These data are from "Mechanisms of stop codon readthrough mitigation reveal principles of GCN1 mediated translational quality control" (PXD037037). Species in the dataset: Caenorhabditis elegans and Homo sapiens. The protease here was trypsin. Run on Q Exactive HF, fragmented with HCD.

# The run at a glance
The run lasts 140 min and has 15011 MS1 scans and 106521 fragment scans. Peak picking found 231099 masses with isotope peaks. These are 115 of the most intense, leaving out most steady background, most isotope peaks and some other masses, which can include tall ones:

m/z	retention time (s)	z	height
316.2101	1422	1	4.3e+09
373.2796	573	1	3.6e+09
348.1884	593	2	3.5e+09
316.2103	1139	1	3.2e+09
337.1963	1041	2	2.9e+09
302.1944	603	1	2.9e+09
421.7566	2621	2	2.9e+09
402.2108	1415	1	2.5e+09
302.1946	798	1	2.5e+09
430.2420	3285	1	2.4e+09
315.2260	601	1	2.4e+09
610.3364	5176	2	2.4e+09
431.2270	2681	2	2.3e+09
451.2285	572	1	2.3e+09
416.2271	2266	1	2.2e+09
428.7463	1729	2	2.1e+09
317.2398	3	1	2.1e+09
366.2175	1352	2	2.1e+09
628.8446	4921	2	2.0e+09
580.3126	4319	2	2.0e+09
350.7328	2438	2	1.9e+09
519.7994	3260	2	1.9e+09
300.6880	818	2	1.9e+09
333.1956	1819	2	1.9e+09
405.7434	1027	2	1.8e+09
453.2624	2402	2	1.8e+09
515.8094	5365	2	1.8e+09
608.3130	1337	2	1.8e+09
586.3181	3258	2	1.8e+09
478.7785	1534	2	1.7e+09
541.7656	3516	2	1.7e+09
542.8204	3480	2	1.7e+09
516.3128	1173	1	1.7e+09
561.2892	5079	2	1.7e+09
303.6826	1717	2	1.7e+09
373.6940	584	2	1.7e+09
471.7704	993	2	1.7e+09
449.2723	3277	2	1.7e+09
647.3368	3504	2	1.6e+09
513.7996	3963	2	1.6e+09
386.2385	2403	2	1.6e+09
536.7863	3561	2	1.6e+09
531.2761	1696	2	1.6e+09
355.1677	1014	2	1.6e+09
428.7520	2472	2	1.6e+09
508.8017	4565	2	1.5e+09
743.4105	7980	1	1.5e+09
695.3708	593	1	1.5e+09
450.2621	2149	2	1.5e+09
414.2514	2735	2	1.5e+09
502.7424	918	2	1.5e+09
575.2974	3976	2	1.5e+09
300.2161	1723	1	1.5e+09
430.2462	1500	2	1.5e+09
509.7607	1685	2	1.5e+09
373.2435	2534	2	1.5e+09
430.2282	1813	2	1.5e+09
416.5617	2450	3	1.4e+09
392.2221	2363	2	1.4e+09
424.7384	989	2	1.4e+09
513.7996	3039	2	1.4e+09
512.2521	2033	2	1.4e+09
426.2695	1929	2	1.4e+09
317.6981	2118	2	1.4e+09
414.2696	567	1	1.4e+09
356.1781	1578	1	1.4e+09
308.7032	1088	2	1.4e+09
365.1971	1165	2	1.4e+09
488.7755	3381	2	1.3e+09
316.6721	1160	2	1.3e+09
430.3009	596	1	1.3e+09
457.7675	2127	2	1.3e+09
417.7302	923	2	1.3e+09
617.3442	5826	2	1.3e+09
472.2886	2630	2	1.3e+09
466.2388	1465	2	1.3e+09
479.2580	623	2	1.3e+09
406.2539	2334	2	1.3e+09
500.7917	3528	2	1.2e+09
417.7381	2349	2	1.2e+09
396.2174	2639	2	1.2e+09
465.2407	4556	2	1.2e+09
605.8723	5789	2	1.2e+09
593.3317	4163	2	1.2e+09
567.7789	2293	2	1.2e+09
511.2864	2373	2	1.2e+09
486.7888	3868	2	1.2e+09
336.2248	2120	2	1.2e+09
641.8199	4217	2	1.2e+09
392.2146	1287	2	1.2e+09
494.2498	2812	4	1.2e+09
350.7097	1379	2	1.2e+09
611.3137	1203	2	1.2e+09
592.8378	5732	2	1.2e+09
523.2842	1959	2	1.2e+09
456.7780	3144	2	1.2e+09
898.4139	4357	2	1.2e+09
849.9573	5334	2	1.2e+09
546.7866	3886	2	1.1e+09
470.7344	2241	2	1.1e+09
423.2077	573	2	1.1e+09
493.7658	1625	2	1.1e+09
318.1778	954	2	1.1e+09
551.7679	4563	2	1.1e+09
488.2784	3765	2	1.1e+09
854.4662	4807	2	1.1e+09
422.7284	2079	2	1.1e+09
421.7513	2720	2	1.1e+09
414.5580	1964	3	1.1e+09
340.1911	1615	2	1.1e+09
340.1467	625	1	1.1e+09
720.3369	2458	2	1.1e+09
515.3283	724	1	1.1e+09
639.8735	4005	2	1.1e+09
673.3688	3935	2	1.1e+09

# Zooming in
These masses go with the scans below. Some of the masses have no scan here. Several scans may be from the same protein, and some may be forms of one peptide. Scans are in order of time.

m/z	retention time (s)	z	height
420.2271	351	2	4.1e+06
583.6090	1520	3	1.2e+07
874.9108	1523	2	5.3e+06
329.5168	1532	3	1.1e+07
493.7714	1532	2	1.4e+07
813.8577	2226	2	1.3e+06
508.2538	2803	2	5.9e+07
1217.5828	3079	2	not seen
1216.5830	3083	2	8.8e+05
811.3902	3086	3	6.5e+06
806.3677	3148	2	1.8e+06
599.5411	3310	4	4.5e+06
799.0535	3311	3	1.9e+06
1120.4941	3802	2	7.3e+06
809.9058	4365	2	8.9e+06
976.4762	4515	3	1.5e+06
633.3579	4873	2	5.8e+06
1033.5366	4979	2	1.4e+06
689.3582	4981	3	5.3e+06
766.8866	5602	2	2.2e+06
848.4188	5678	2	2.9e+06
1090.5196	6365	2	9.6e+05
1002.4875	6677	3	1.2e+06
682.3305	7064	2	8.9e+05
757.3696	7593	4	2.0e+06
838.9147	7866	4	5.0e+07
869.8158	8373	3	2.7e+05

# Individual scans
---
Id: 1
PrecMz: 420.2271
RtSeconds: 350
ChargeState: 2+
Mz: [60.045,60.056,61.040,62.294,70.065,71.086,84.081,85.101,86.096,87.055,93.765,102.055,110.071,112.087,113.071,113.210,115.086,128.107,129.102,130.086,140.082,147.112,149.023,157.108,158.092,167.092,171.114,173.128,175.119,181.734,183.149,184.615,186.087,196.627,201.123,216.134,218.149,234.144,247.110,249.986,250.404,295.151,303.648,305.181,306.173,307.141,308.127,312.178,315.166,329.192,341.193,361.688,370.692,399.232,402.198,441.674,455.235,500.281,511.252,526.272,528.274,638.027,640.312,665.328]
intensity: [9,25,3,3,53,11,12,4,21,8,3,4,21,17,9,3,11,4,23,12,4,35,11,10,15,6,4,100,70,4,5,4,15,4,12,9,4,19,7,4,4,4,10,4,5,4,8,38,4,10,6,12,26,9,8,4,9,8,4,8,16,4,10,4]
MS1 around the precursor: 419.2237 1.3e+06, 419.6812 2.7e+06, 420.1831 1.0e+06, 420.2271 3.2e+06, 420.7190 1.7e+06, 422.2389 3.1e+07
Putative peptide: KANDVHR [fairly high, 85%]
Ion assignments: 175.119 is y(1)+ | 312.178 is y(2)+ | 526.272 is y(4)+ | 640.312 is y(5)+ | 528.274 is b(5)+ | 665.328 is b(6)+ | 157.108 is y(1)-H2O+ | 158.092 is y(1)-NH3+ | 295.151 is y(2)-NH3+ | 511.252 is b(5)-NH3+ | 500.281 is a(5)+ | 84.081 is Imm-K-NH3 | 87.055 is Imm-N | 110.071 is Imm-H | 112.087 is Imm-R-NH3

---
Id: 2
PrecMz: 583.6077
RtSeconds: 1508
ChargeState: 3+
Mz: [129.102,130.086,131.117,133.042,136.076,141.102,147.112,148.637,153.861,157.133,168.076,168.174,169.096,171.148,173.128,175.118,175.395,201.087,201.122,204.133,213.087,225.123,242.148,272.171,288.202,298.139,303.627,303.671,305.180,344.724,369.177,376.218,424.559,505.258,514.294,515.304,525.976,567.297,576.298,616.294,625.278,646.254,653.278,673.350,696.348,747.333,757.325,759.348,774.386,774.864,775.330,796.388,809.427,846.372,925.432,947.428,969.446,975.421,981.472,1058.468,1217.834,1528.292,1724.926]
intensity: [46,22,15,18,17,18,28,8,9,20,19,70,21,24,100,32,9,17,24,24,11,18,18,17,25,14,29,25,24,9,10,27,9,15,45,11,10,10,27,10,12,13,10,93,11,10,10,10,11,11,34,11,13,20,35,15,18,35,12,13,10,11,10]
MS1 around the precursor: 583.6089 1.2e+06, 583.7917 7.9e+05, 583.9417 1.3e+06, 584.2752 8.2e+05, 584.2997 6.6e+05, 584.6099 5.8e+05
Putative peptide: SLC[+57.0215]REEAETPAEATGK [high, 99%]
Ion assignments: 147.112 is y(1)+ | 204.133 is y(2)+ | 305.180 is y(3)+ | 376.218 is y(4)+ | 505.258 is y(5)+ | 576.298 is y(6)+ | 673.350 is y(7)+ | 774.386 is y(8)+ | 201.122 is b(2)+ | 775.330 is b(6)+ | 846.372 is b(7)+ | 975.421 is b(8)+ | 129.102 is y(1)-H2O+ | 130.086 is y(1)-NH3+ | 757.325 is b(6)-H2O+ | 173.128 is a(2)+ | 298.139 is int. PAE | 369.177 is int. PAEA | 133.042 is Imm-C(cam)

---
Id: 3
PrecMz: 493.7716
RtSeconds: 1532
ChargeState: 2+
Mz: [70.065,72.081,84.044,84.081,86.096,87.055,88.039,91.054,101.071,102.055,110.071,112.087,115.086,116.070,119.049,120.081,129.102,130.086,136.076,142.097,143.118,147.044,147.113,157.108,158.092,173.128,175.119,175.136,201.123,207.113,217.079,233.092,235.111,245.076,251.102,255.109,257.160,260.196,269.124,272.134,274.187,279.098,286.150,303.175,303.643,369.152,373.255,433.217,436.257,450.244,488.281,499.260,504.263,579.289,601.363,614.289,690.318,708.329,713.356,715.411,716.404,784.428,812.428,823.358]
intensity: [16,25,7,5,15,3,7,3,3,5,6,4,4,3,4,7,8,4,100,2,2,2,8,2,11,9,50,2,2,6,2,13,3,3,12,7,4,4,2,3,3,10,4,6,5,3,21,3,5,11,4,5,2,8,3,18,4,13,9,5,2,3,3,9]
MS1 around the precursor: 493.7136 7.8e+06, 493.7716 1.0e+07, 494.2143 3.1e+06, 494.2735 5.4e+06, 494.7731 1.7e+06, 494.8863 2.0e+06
Putative peptide: DRNLDVVR [high, 99%]
Ion assignments: 175.119 is y(1)+ | 274.187 is y(2)+ | 373.255 is y(3)+ | 488.281 is y(4)+ | 601.363 is y(5)+ | 715.411 is y(6)+ | 436.257 is y(7)++ | 272.134 is b(2)+ | 499.260 is b(4)+ | 614.289 is b(5)+ | 713.356 is b(6)+ | 812.428 is b(7)+ | 157.108 is y(1)-H2O+ | 158.092 is y(1)-NH3+ | 257.160 is y(2)-NH3+ | 255.109 is b(2)-NH3+ | 369.152 is b(3)-NH3+ | 88.039 is a(1)+ | 784.428 is a(7)+ | 72.081 is Imm-V | 86.096 is Imm-L/I | 87.055 is Imm-N | 112.087 is Imm-R-NH3

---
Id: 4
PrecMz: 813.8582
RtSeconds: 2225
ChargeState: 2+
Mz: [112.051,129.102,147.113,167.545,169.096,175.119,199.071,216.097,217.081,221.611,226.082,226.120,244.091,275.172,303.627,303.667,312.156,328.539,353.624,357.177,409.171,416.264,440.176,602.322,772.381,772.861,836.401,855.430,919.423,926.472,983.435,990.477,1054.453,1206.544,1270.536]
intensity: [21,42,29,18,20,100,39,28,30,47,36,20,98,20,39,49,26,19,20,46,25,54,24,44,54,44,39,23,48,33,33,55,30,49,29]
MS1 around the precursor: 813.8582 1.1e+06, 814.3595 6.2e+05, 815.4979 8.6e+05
Putative peptide: QDLSEAM[+15.9949]SM[+15.9949]GELQR [high, 99%]
Ion assignments: 175.119 is y(1)+ | 416.264 is y(3)+ | 602.322 is y(5)+ | 836.401 is y(7)+ | 983.435 is y(8)+ | 1054.453 is y(9)+ | 1270.536 is y(11)+ | 244.091 is b(2)+ | 357.177 is b(3)+ | 919.423 is y(8)-CH4SO+ | 1206.544 is y(11)-CH4SO+ | 226.082 is b(2)-H2O+ | 216.097 is a(2)+ | 199.071 is int. SE-H2O | 217.081 is int. SE

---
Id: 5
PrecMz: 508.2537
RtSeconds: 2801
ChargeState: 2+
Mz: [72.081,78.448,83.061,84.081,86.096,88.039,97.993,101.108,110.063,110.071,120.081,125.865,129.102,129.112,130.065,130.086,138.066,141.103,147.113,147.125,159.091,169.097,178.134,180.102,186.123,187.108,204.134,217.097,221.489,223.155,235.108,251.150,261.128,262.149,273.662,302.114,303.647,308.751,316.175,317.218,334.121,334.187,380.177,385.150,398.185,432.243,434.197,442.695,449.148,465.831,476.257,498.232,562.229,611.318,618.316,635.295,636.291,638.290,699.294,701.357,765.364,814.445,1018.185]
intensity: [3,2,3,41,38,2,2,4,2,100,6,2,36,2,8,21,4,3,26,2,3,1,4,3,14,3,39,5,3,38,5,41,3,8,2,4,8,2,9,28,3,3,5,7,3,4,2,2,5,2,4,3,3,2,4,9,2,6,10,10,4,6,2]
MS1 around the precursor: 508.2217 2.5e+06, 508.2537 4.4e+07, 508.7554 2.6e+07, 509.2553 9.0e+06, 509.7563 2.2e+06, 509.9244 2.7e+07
Putative peptide: HLM[+15.9949]WDLGK [high, 99%]
Ion assignments: 147.113 is y(1)+ | 204.134 is y(2)+ | 317.218 is y(3)+ | 432.243 is y(4)+ | 765.364 is y(6)+ | 251.150 is b(2)+ | 398.185 is b(3)+ | 699.294 is b(5)+ | 129.102 is y(1)-H2O+ | 130.086 is y(1)-NH3+ | 186.123 is y(2)-H2O+ | 187.108 is y(2)-NH3+ | 701.357 is y(6)-CH4SO+ | 814.445 is y(7)-CH4SO+ | 334.187 is b(3)-CH4SO+ | 380.177 is b(3)-H2O+ | 635.295 is b(5)-CH4SO+ | 223.155 is a(2)+ | 476.257 is precursor-CH4SO++ | 261.128 is int. LM[+15.9949] | 302.114 is int. WD | 334.121 is int. M[+15.9949]W | 449.148 is int. M[+15.9949]WD | 562.229 is int. LM[+15.9949]WD | 84.081 is Imm-K-NH3 | 86.096 is Imm-L/I | 88.039 is Imm-D | 101.108 is Imm-K | 110.071 is Imm-H | 159.091 is Imm-W

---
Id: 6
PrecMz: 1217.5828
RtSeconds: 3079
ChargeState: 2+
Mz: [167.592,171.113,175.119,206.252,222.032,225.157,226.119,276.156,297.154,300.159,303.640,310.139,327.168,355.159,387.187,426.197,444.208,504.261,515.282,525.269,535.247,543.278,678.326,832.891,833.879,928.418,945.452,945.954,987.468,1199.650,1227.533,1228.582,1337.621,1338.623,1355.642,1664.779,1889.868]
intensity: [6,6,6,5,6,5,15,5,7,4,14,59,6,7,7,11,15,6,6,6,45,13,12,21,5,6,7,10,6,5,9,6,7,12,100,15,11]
Putative peptide: AVESGVPQPPDPPVQRDEEEEK as its M+2 isotope [fairly high, 90%]
Ion assignments: 276.156 is y(2)+ | 1355.642 is y(11)+ | 678.326 is y(11)++ | 1664.779 is y(14)+ | 832.891 is y(14)++ | 945.452 is y(16)++ | 171.113 is b(2)+ | 300.159 is b(3)+ | 387.187 is b(4)+ | 444.208 is b(5)+ | 543.278 is b(6)+ | 1337.621 is y(11)-H2O+ | 1338.623 is y(11)-NH3+ | 426.197 is b(5)-H2O+ | 525.269 is b(6)-H2O+ | 515.282 is a(6)+ | 226.119 is int. PQ | 310.139 is int. PPD | 535.247 is int. PQPPD | 945.954 is y(16)++ M+1

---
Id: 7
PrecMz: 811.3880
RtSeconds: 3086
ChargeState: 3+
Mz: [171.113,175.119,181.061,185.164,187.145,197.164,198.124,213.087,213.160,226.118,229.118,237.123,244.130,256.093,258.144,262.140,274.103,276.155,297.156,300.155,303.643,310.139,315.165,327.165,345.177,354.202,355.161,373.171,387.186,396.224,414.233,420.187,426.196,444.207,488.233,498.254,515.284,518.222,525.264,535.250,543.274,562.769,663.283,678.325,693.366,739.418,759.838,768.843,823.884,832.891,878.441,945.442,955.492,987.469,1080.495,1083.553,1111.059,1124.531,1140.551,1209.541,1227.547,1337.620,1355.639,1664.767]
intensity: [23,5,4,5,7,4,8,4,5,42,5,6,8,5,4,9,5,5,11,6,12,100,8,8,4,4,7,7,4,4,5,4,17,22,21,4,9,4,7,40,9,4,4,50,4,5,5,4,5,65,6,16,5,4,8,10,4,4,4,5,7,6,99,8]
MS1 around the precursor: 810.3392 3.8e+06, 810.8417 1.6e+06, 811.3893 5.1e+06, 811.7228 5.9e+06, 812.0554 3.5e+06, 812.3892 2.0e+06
Putative peptide: AVESGVPQPPDPPVQRDEEEEK [fairly high, 90%]
Ion assignments: 276.155 is y(2)+ | 663.283 is y(5)+ | 1355.639 is y(11)+ | 678.325 is y(11)++ | 1664.767 is y(14)+ | 832.891 is y(14)++ | 945.442 is y(16)++ | 171.113 is b(2)+ | 300.155 is b(3)+ | 387.186 is b(4)+ | 444.207 is b(5)+ | 543.274 is b(6)+ | 258.144 is y(2)-H2O+ | 1337.620 is y(11)-H2O+ | 823.884 is y(14)-H2O++ | 426.196 is b(5)-H2O+ | 525.264 is b(6)-H2O+ | 515.284 is a(6)+ | 198.124 is int. PQ-CO | 213.087 is int. PD | 226.118 is int. PQ | 229.118 is int. VE | 244.130 is int. SGV | 256.093 is int. ESG-H2O | 274.103 is int. ESG | 310.139 is int. PPD | 373.171 is int. VESG | 535.250 is int. PQPPD | 693.366 is int. PPVQRD

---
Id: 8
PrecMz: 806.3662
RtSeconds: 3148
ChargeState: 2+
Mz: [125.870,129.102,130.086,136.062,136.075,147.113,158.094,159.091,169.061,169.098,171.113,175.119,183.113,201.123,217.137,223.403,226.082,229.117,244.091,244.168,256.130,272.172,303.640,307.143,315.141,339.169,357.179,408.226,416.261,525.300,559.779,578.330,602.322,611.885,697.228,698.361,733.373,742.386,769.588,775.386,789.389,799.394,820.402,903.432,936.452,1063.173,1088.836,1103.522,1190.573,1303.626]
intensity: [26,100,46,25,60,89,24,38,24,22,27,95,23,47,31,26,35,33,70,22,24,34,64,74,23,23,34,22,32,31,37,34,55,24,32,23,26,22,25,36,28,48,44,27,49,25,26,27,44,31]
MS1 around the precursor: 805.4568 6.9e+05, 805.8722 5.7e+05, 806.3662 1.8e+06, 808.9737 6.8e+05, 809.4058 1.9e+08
Putative peptide: QDLSEAM[+15.9949]SMGELQR as its M+1 isotope [high, 99%]
Ion assignments: 175.119 is y(1)+ | 416.261 is y(3)+ | 602.322 is y(5)+ | 733.373 is y(6)+ | 820.402 is y(7)+ | 244.091 is b(2)+ | 357.179 is b(3)+ | 158.094 is y(1)-NH3+ | 903.432 is y(8)-CH4SO+ | 1103.522 is y(10)-CH4SO+ | 1303.626 is y(12)-CH4SO+ | 226.082 is b(2)-H2O+ | 339.169 is b(3)-H2O+

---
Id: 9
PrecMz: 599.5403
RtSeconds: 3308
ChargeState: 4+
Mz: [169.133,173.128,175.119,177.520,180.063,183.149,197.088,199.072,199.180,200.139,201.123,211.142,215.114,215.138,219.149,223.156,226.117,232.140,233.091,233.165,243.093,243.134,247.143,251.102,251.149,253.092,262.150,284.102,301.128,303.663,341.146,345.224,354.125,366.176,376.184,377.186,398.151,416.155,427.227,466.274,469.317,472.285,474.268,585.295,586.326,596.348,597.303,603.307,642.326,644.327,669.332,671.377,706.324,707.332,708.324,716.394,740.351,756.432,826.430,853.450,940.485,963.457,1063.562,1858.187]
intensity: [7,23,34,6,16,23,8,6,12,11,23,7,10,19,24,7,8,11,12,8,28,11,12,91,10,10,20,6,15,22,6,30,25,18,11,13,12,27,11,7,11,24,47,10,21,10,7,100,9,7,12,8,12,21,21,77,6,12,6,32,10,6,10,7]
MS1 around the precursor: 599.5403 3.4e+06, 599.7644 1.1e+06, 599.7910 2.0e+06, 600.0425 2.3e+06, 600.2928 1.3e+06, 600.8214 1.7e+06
Putative peptide: DYHM[+15.9949]ERPLLNQEHLEELGR [high, 99%]
Ion assignments: 175.119 is y(1)+ | 232.140 is y(2)+ | 345.224 is y(3)+ | 474.268 is y(4)+ | 603.307 is y(5)+ | 716.394 is y(6)+ | 853.450 is y(7)+ | 427.227 is y(7)++ | 416.155 is b(3)+ | 707.332 is b(11)++ | 215.114 is y(2)-NH3+ | 585.295 is y(5)-H2O+ | 398.151 is b(3)-H2O+ | 251.102 is a(2)+ | 183.149 is int. PL-CO | 211.142 is int. PL | 215.138 is int. LE-CO | 223.156 is int. HL-CO | 243.134 is int. LE | 251.149 is int. HL | 301.128 is int. YH

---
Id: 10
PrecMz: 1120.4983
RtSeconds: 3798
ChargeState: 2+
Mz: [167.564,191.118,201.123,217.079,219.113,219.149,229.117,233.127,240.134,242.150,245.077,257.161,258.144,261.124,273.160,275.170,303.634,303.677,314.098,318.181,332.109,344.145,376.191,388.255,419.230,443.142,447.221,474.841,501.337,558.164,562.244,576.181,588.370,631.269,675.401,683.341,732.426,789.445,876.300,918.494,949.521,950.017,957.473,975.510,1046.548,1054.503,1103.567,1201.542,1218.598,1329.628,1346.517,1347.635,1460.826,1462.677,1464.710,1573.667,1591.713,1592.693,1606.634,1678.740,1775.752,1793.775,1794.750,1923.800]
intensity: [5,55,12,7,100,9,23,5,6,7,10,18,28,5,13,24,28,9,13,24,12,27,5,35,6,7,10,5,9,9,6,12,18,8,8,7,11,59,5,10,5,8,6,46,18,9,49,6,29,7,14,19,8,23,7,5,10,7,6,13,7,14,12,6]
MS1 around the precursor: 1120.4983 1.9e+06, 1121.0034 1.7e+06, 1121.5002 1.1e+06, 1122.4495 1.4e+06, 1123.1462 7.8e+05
Putative peptide: AFVEDSEDEDGAGEGGSSLLQK [high, 99%]
Ion assignments: 275.170 is y(2)+ | 388.255 is y(3)+ | 501.337 is y(4)+ | 588.370 is y(5)+ | 675.401 is y(6)+ | 732.426 is y(7)+ | 789.445 is y(8)+ | 918.494 is y(9)+ | 975.510 is y(10)+ | 1046.548 is y(11)+ | 1103.567 is y(12)+ | 1218.598 is y(13)+ | 1347.635 is y(14)+ | 1462.677 is y(15)+ | 1591.713 is y(16)+ | 1678.740 is y(17)+ | 1793.775 is y(18)+ | 219.113 is b(2)+ | 318.181 is b(3)+ | 447.221 is b(4)+ | 562.244 is b(5)+ | 257.161 is y(2)-H2O+ | 258.144 is y(2)-NH3+ | 1329.628 is y(14)-H2O+ | 1775.752 is y(18)-H2O+ | 631.269 is b(6)-H2O+ | 191.118 is a(2)+ | 419.230 is a(4)+ | 201.123 is int. SL | 229.117 is int. VE | 242.150 is int. LQ | 245.077 is int. ED | 314.098 is int. EDS-H2O | 332.109 is int. EDS | 344.145 is int. VED

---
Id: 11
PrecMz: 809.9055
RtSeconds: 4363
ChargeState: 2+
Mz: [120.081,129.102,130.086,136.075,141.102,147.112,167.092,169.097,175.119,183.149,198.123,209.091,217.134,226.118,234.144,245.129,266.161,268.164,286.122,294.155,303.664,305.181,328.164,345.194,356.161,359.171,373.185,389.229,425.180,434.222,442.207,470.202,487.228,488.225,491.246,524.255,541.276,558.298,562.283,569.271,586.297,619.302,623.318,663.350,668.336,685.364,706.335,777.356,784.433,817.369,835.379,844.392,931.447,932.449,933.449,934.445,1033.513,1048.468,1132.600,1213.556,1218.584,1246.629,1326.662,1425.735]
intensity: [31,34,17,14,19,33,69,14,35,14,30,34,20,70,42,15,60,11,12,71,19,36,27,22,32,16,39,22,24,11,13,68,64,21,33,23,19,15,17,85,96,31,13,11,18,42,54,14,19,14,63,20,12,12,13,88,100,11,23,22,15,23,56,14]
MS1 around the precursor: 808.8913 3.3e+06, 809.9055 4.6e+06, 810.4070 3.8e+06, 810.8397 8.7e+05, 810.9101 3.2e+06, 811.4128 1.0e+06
Putative peptide: DSNLEIYVVQPGER [fairly high, 90%]
Ion assignments: 175.119 is y(1)+ | 586.297 is y(5)+ | 685.364 is y(6)+ | 784.433 is y(7)+ | 835.379 is b(7)+ | 934.445 is b(8)+ | 1033.513 is b(9)+ | 569.271 is y(5)-NH3+ | 668.336 is y(6)-NH3+ | 817.369 is b(7)-H2O+ | 136.075 is Imm-Y

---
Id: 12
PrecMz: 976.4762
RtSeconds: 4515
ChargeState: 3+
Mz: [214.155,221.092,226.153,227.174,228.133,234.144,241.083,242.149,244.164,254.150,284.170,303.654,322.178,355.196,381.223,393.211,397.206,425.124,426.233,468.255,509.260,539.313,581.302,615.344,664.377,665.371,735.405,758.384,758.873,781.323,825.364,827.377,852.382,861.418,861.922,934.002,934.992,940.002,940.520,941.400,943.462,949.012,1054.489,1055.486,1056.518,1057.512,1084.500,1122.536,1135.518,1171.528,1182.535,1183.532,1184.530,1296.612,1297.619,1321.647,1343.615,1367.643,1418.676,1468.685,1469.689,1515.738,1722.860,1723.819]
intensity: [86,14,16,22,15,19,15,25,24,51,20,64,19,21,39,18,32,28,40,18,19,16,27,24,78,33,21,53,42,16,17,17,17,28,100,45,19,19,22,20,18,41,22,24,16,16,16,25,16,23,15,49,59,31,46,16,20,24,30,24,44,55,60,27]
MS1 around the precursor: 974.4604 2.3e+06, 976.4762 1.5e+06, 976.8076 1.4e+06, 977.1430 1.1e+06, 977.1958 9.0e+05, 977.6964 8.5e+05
Putative peptide: QLPALDGSLM[+15.9949]GPESPPAQEEEAPVSPHK [fairly high, 90%]
Ion assignments: 284.170 is y(2)+ | 381.223 is y(3)+ | 468.255 is y(4)+ | 664.377 is y(6)+ | 735.405 is y(7)+ | 1122.536 is y(10)+ | 1321.647 is y(12)+ | 1418.676 is y(13)+ | 1515.738 is y(14)+ | 758.384 is y(14)++ | 943.462 is y(18)++ | 1343.615 is y(26)++ | 242.149 is b(2)+ | 322.178 is b(3)-NH3+ | 393.211 is b(4)-NH3+ | 214.155 is a(2)+ | 355.196 is int. APVS | 397.206 is int. PALD

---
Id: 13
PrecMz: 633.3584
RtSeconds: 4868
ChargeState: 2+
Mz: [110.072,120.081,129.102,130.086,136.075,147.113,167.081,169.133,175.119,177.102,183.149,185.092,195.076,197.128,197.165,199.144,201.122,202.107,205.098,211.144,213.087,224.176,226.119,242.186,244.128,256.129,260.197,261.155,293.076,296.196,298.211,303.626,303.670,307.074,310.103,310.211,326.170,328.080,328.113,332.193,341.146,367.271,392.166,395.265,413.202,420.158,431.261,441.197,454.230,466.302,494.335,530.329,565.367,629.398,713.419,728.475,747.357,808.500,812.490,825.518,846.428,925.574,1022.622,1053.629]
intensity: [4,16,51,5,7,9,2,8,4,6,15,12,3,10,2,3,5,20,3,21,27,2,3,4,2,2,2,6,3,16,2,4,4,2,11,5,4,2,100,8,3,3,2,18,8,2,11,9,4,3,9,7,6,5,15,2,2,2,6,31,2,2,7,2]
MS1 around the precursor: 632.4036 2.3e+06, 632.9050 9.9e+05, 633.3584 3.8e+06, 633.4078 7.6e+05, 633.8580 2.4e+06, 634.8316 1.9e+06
Putative peptide: DPDLPVVVVANK [high, 99%]
Ion assignments: 147.113 is y(1)+ | 261.155 is y(2)+ | 332.193 is y(3)+ | 431.261 is y(4)+ | 530.329 is y(5)+ | 629.398 is y(6)+ | 825.518 is y(8)+ | 1053.629 is y(10)+ | 213.087 is b(2)+ | 328.113 is b(3)+ | 441.197 is b(4)+ | 129.102 is y(1)-H2O+ | 130.086 is y(1)-NH3+ | 244.128 is y(2)-NH3+ | 195.076 is b(2)-H2O+ | 310.103 is b(3)-H2O+ | 185.092 is a(2)+ | 413.202 is a(4)+ | 169.133 is int. PV-CO | 183.149 is int. LP-CO | 197.128 is int. PV | 199.144 is int. VV | 211.144 is int. LP | 296.196 is int. PVV | 298.211 is int. VVV | 310.211 is int. LPV | 326.170 is int. PDL | 395.265 is int. PVVV | 494.335 is int. PVVVV | 565.367 is int. PVVVVA

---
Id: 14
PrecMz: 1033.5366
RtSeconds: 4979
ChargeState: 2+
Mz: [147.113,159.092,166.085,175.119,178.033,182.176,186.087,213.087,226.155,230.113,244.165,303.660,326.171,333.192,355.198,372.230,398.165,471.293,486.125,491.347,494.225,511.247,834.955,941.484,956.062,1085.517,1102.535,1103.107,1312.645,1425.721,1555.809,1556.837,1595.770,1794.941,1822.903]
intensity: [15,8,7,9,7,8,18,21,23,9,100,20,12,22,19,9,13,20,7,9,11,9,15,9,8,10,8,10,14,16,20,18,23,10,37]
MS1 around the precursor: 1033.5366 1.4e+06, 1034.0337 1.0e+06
Putative peptide: unidentified

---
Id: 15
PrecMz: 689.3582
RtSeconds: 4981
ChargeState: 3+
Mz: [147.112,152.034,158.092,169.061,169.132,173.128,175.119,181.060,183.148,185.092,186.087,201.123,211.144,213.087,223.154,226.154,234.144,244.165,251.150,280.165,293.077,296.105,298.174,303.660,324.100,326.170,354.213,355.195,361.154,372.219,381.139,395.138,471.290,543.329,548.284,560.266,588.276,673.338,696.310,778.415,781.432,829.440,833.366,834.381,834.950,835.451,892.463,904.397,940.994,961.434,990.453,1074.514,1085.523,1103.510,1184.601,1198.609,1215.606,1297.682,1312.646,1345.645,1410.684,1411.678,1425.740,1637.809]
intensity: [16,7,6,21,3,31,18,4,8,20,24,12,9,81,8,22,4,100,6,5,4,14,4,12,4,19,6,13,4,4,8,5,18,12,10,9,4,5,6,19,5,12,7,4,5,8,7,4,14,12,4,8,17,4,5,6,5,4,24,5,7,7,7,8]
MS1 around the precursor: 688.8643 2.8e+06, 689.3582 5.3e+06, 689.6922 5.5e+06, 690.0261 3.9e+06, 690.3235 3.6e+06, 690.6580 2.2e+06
Putative peptide: unidentified

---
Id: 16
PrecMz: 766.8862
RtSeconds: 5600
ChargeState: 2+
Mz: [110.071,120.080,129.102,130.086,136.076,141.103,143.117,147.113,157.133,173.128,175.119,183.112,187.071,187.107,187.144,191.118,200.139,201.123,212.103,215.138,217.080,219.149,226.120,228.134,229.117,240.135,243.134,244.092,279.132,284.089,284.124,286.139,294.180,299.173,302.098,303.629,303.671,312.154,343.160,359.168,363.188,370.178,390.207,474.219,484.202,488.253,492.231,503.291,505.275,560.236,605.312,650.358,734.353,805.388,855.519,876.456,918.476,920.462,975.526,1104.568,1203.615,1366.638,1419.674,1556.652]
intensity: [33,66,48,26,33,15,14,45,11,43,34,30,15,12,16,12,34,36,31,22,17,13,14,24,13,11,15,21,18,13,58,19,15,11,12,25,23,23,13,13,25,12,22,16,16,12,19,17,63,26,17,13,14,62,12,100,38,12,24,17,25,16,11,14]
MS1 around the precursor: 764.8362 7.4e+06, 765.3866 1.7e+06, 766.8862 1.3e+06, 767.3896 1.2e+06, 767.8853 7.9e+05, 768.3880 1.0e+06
Putative peptide: LSEGDLLAEIETDK [high, 99%]
Ion assignments: 147.113 is y(1)+ | 363.188 is y(3)+ | 492.231 is y(4)+ | 605.312 is y(5)+ | 734.353 is y(6)+ | 805.388 is y(7)+ | 918.476 is y(8)+ | 1203.615 is y(11)+ | 1419.674 is y(13)+ | 201.123 is b(2)+ | 129.102 is y(1)-H2O+ | 130.086 is y(1)-NH3+ | 474.219 is y(4)-H2O+ | 183.112 is b(2)-H2O+ | 312.154 is b(3)-H2O+ | 484.202 is b(5)-H2O+ | 173.128 is a(2)+ | 284.089 is int. EGD-H2O | 286.139 is int. GDL | 302.098 is int. EGD

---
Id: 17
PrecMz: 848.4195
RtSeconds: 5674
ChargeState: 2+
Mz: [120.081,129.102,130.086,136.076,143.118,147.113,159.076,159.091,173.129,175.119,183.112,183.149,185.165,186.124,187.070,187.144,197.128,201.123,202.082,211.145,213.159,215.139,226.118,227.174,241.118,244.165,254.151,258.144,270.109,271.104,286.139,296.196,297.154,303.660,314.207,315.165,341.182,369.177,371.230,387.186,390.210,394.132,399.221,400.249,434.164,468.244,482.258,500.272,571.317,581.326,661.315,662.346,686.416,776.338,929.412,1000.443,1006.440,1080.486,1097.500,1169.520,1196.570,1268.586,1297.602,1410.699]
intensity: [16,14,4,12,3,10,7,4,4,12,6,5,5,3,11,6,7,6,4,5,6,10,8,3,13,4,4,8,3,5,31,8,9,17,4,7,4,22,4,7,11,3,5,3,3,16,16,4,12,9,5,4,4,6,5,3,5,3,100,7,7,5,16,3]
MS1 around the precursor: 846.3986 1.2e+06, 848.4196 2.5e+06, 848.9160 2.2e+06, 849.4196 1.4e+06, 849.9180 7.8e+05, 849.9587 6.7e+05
Putative peptide: DAVITVPAYFNDSQR [high, 99%]
Ion assignments: 175.119 is y(1)+ | 390.210 is y(3)+ | 929.412 is y(7)+ | 1000.443 is y(8)+ | 1097.500 is y(9)+ | 1196.570 is y(10)+ | 1297.602 is y(11)+ | 1410.699 is y(12)+ | 187.070 is b(2)+ | 286.139 is b(3)+ | 399.221 is b(4)+ | 500.272 is b(5)+ | 1080.486 is y(9)-NH3+ | 482.258 is b(5)-H2O+ | 581.326 is b(6)-H2O+ | 159.076 is a(2)+ | 258.144 is a(3)+ | 371.230 is a(4)+ | 173.129 is int. TV-CO | 183.112 is int. TV-H2O | 185.165 is int. VI-CO | 187.144 is int. IT-CO | 197.128 is int. VP | 201.123 is int. TV | 213.159 is int. VI | 215.139 is int. IT | 296.196 is int. VIT-H2O | 314.207 is int. VIT | 120.081 is Imm-F | 136.076 is Imm-Y

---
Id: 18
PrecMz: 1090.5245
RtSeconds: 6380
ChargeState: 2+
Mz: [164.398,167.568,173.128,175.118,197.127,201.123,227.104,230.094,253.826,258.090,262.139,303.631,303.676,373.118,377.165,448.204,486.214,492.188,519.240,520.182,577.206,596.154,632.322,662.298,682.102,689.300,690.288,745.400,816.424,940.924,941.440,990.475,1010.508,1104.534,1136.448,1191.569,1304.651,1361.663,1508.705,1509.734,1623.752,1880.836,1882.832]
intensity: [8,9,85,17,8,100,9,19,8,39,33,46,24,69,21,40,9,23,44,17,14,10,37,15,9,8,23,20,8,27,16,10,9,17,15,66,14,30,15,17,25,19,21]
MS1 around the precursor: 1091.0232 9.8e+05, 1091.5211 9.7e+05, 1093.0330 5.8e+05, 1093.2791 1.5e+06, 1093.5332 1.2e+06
Putative peptide: TVVPC[+57.0215]DFGLSTEEILAADDK [high, 99%]
Ion assignments: 262.139 is y(2)+ | 377.165 is y(3)+ | 448.204 is y(4)+ | 519.240 is y(5)+ | 632.322 is y(6)+ | 745.400 is y(7)+ | 1104.534 is y(10)+ | 1191.569 is y(11)+ | 1304.651 is y(12)+ | 1361.663 is y(13)+ | 1623.752 is y(15)+ | 1880.836 is y(17)+ | 940.924 is y(17)++ | 990.475 is y(18)++ | 201.123 is b(2)+ | 173.128 is a(2)+ | 197.127 is int. VP | 230.094 is int. PC[+57.0215]-CO | 258.090 is int. PC[+57.0215] | 373.118 is int. PC[+57.0215]D | 520.182 is int. PC[+57.0215]DF | 577.206 is int. PC[+57.0215]DFG | 690.288 is int. PC[+57.0215]DFGL

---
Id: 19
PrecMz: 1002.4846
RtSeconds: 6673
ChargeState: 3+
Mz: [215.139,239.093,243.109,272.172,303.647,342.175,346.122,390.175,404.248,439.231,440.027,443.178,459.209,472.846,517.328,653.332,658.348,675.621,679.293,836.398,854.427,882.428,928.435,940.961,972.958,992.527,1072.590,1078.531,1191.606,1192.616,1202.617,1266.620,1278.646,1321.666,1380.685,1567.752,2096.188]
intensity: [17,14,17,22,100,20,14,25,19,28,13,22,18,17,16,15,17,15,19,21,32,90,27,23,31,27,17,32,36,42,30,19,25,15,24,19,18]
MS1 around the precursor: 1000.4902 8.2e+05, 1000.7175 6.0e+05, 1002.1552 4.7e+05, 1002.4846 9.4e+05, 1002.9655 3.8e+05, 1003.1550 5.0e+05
Putative peptide: LTEDLFNQVPGIHC[+57.0215]NPLQGAM[+15.9949]YAFPR as its M+1 isotope [fairly high, 85%]
Ion assignments: 272.172 is y(2)+ | 653.332 is y(5)+ | 928.435 is y(8)+ | 1266.620 is y(11)+ | 1380.685 is y(12)+ | 972.958 is y(17)++ | 215.139 is b(2)+ | 459.209 is b(4)+ | 940.961 is y(17)-CH4SO++

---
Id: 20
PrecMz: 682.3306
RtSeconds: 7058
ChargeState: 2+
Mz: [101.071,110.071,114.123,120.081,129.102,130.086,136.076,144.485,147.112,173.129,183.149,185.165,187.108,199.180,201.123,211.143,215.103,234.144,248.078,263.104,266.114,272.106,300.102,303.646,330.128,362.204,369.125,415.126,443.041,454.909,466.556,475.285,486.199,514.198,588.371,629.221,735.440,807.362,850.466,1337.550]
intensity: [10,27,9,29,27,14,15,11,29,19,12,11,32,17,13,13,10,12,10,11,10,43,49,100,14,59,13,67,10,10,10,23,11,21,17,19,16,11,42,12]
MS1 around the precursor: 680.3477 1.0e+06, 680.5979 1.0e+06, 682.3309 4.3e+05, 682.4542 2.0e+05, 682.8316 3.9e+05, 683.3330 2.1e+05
Putative peptide: C[+39.9949]GVDVDFLISQK [medium, 70%]
Ion assignments: 147.112 is y(1)+ | 362.204 is y(3)+ | 475.285 is y(4)+ | 588.371 is y(5)+ | 735.440 is y(6)+ | 850.466 is y(7)+ | 300.102 is b(3)+ | 415.126 is b(4)+ | 514.198 is b(5)+ | 629.221 is b(6)+ | 129.102 is y(1)-H2O+ | 130.086 is y(1)-NH3+ | 272.106 is a(3)+ | 486.199 is a(5)+ | 173.129 is int. IS-CO | 187.108 is int. VD-CO | 201.123 is int. IS | 215.103 is int. VD | 263.104 is int. DF | 330.128 is int. DVD | 101.071 is Imm-Q | 120.081 is Imm-F

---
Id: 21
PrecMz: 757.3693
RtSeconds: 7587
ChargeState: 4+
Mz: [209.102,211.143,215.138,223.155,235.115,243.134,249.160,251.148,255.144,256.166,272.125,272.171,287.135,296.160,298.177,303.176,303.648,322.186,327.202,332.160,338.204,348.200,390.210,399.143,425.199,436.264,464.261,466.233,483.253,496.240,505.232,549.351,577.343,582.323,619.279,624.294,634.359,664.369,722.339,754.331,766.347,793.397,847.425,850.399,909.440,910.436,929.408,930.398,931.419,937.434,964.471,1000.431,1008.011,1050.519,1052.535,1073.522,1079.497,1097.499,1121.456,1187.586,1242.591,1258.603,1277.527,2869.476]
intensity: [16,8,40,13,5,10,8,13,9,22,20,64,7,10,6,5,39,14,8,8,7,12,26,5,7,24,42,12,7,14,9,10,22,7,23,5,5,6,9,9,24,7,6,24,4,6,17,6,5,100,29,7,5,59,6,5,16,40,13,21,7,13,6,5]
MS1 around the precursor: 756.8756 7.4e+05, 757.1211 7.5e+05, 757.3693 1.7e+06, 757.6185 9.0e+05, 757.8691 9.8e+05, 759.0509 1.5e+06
Putative peptide: ETAETYLGHTVKDAVITVPAYFNDSQR as its M+1 isotope [fairly high, 90%]
Ion assignments: 303.176 is y(2)+ | 390.210 is y(3)+ | 505.232 is y(4)+ | 619.279 is y(5)+ | 766.347 is y(6)+ | 929.408 is y(7)+ | 1097.499 is y(9)+ | 1079.497 is y(9)-H2O+

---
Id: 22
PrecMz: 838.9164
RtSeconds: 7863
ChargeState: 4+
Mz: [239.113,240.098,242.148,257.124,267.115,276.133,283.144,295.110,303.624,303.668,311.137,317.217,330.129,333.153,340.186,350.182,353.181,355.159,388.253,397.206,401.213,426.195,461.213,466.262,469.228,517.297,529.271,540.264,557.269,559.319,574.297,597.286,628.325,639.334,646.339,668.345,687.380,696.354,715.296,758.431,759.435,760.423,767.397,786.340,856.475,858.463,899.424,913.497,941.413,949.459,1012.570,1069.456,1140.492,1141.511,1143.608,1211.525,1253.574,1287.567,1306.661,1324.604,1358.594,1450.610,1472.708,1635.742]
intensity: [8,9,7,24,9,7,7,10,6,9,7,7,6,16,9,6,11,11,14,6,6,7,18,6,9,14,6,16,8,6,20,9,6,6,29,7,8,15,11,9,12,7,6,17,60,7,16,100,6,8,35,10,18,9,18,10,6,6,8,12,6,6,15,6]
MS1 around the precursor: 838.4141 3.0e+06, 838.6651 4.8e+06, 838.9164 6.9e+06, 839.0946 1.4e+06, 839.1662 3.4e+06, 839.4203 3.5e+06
Putative peptide: no peptide assigned

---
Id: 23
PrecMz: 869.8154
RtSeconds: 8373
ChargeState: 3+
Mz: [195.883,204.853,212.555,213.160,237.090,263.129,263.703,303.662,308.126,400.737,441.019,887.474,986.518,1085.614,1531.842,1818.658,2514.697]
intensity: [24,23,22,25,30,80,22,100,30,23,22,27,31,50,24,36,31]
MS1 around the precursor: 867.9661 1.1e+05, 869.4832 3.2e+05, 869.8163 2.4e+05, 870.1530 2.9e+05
Putative peptide: IPQLYQSGVVVLVLTVLSSMGLAAM[+15.9949] as its M+2 isotope [low, 60%]
Ion assignments: 237.090 is y(2)+ | 308.126 is y(3)+ | 887.474 is b(8)+ | 986.518 is b(9)+ | 1085.614 is b(10)+

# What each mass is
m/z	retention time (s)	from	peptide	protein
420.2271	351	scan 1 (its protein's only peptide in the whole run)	KANDVHR	Solute carrier organic anion transporter family member (X5LV99) (rests on one peptide)
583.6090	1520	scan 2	SLC[+57.0215]REEAETPAEATGK	KRI1
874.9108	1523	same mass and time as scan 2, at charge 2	SLC[+57.0215]REEAETPAEATGK	KRI1
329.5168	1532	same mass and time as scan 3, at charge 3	DRNLDVVR	RBM42
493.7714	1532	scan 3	DRNLDVVR	RBM42
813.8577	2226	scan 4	QDLSEAM[+15.9949]SM[+15.9949]GELQR	ARL10
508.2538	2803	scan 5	HLM[+15.9949]WDLGK	SDHC
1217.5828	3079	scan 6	AVESGVPQPPDPPVQRDEEEEK as its M+2 isotope	BCCIP
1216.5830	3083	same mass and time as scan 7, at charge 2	AVESGVPQPPDPPVQRDEEEEK	BCCIP
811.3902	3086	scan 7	AVESGVPQPPDPPVQRDEEEEK	BCCIP
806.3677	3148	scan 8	QDLSEAM[+15.9949]SMGELQR as its M+1 isotope	ARL10
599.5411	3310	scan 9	DYHM[+15.9949]ERPLLNQEHLEELGR	SLC26A6
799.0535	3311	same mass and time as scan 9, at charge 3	DYHM[+15.9949]ERPLLNQEHLEELGR	SLC26A6
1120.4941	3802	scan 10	AFVEDSEDEDGAGEGGSSLLQK	KRI1
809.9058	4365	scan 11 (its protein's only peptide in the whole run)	DSNLEIYVVQPGER	nol-9 (rests on one peptide)
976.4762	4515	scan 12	QLPALDGSLM[+15.9949]GPESPPAQEEEAPVSPHK	KRI1
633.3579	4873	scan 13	DPDLPVVVVANK	ARL10
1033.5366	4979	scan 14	no label	-
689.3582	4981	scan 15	no label	-
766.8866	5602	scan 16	LSEGDLLAEIETDK	DLAT
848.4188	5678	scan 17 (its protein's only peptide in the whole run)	DAVITVPAYFNDSQR	Heat shock protein 70 (G5ECU5) (rests on one peptide)
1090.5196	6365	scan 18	TVVPC[+57.0215]DFGLSTEEILAADDK	KRI1
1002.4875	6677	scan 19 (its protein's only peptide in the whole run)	LTEDLFNQVPGIHC[+57.0215]NPLQGAM[+15.9949]YAFPR as its M+1 isotope	GPT2 (rests on one peptide)
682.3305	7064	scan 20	C[+39.9949]GVDVDFLISQK (uncertain)	SLC26A6, if the peptide is right
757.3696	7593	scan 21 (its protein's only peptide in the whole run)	ETAETYLGHTVKDAVITVPAYFNDSQR as its M+1 isotope	Heat shock protein 70 (G5ECU5) (rests on one peptide)
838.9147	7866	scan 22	no label	-
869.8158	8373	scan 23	IPQLYQSGVVVLVLTVLSSMGLAAM[+15.9949] as its M+2 isotope (uncertain)	SDHC, if the peptide is right

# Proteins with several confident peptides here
- Scans 2, 10, 12 and 18: 4 peptides of Protein KRI1 homolog (KRI1, Q8N9T8, Homo sapiens). These scans cover residues 166-187, 527-546, 589-604 and 615-642 of its 703 residues.
- Scans 4, 8 and 13: 2 peptides of ADP-ribosylation factor-like protein 10 (ARL10, Q8N8L6, Homo sapiens). These scans cover residues 175-200 of its 244 residues.
- Scans 17 and 21: 2 peptides of Heat shock protein 70 (CELE_F44E5.4, G5ECU5, Caenorhabditis elegans). These scans cover residues 129-155 of its 645 residues.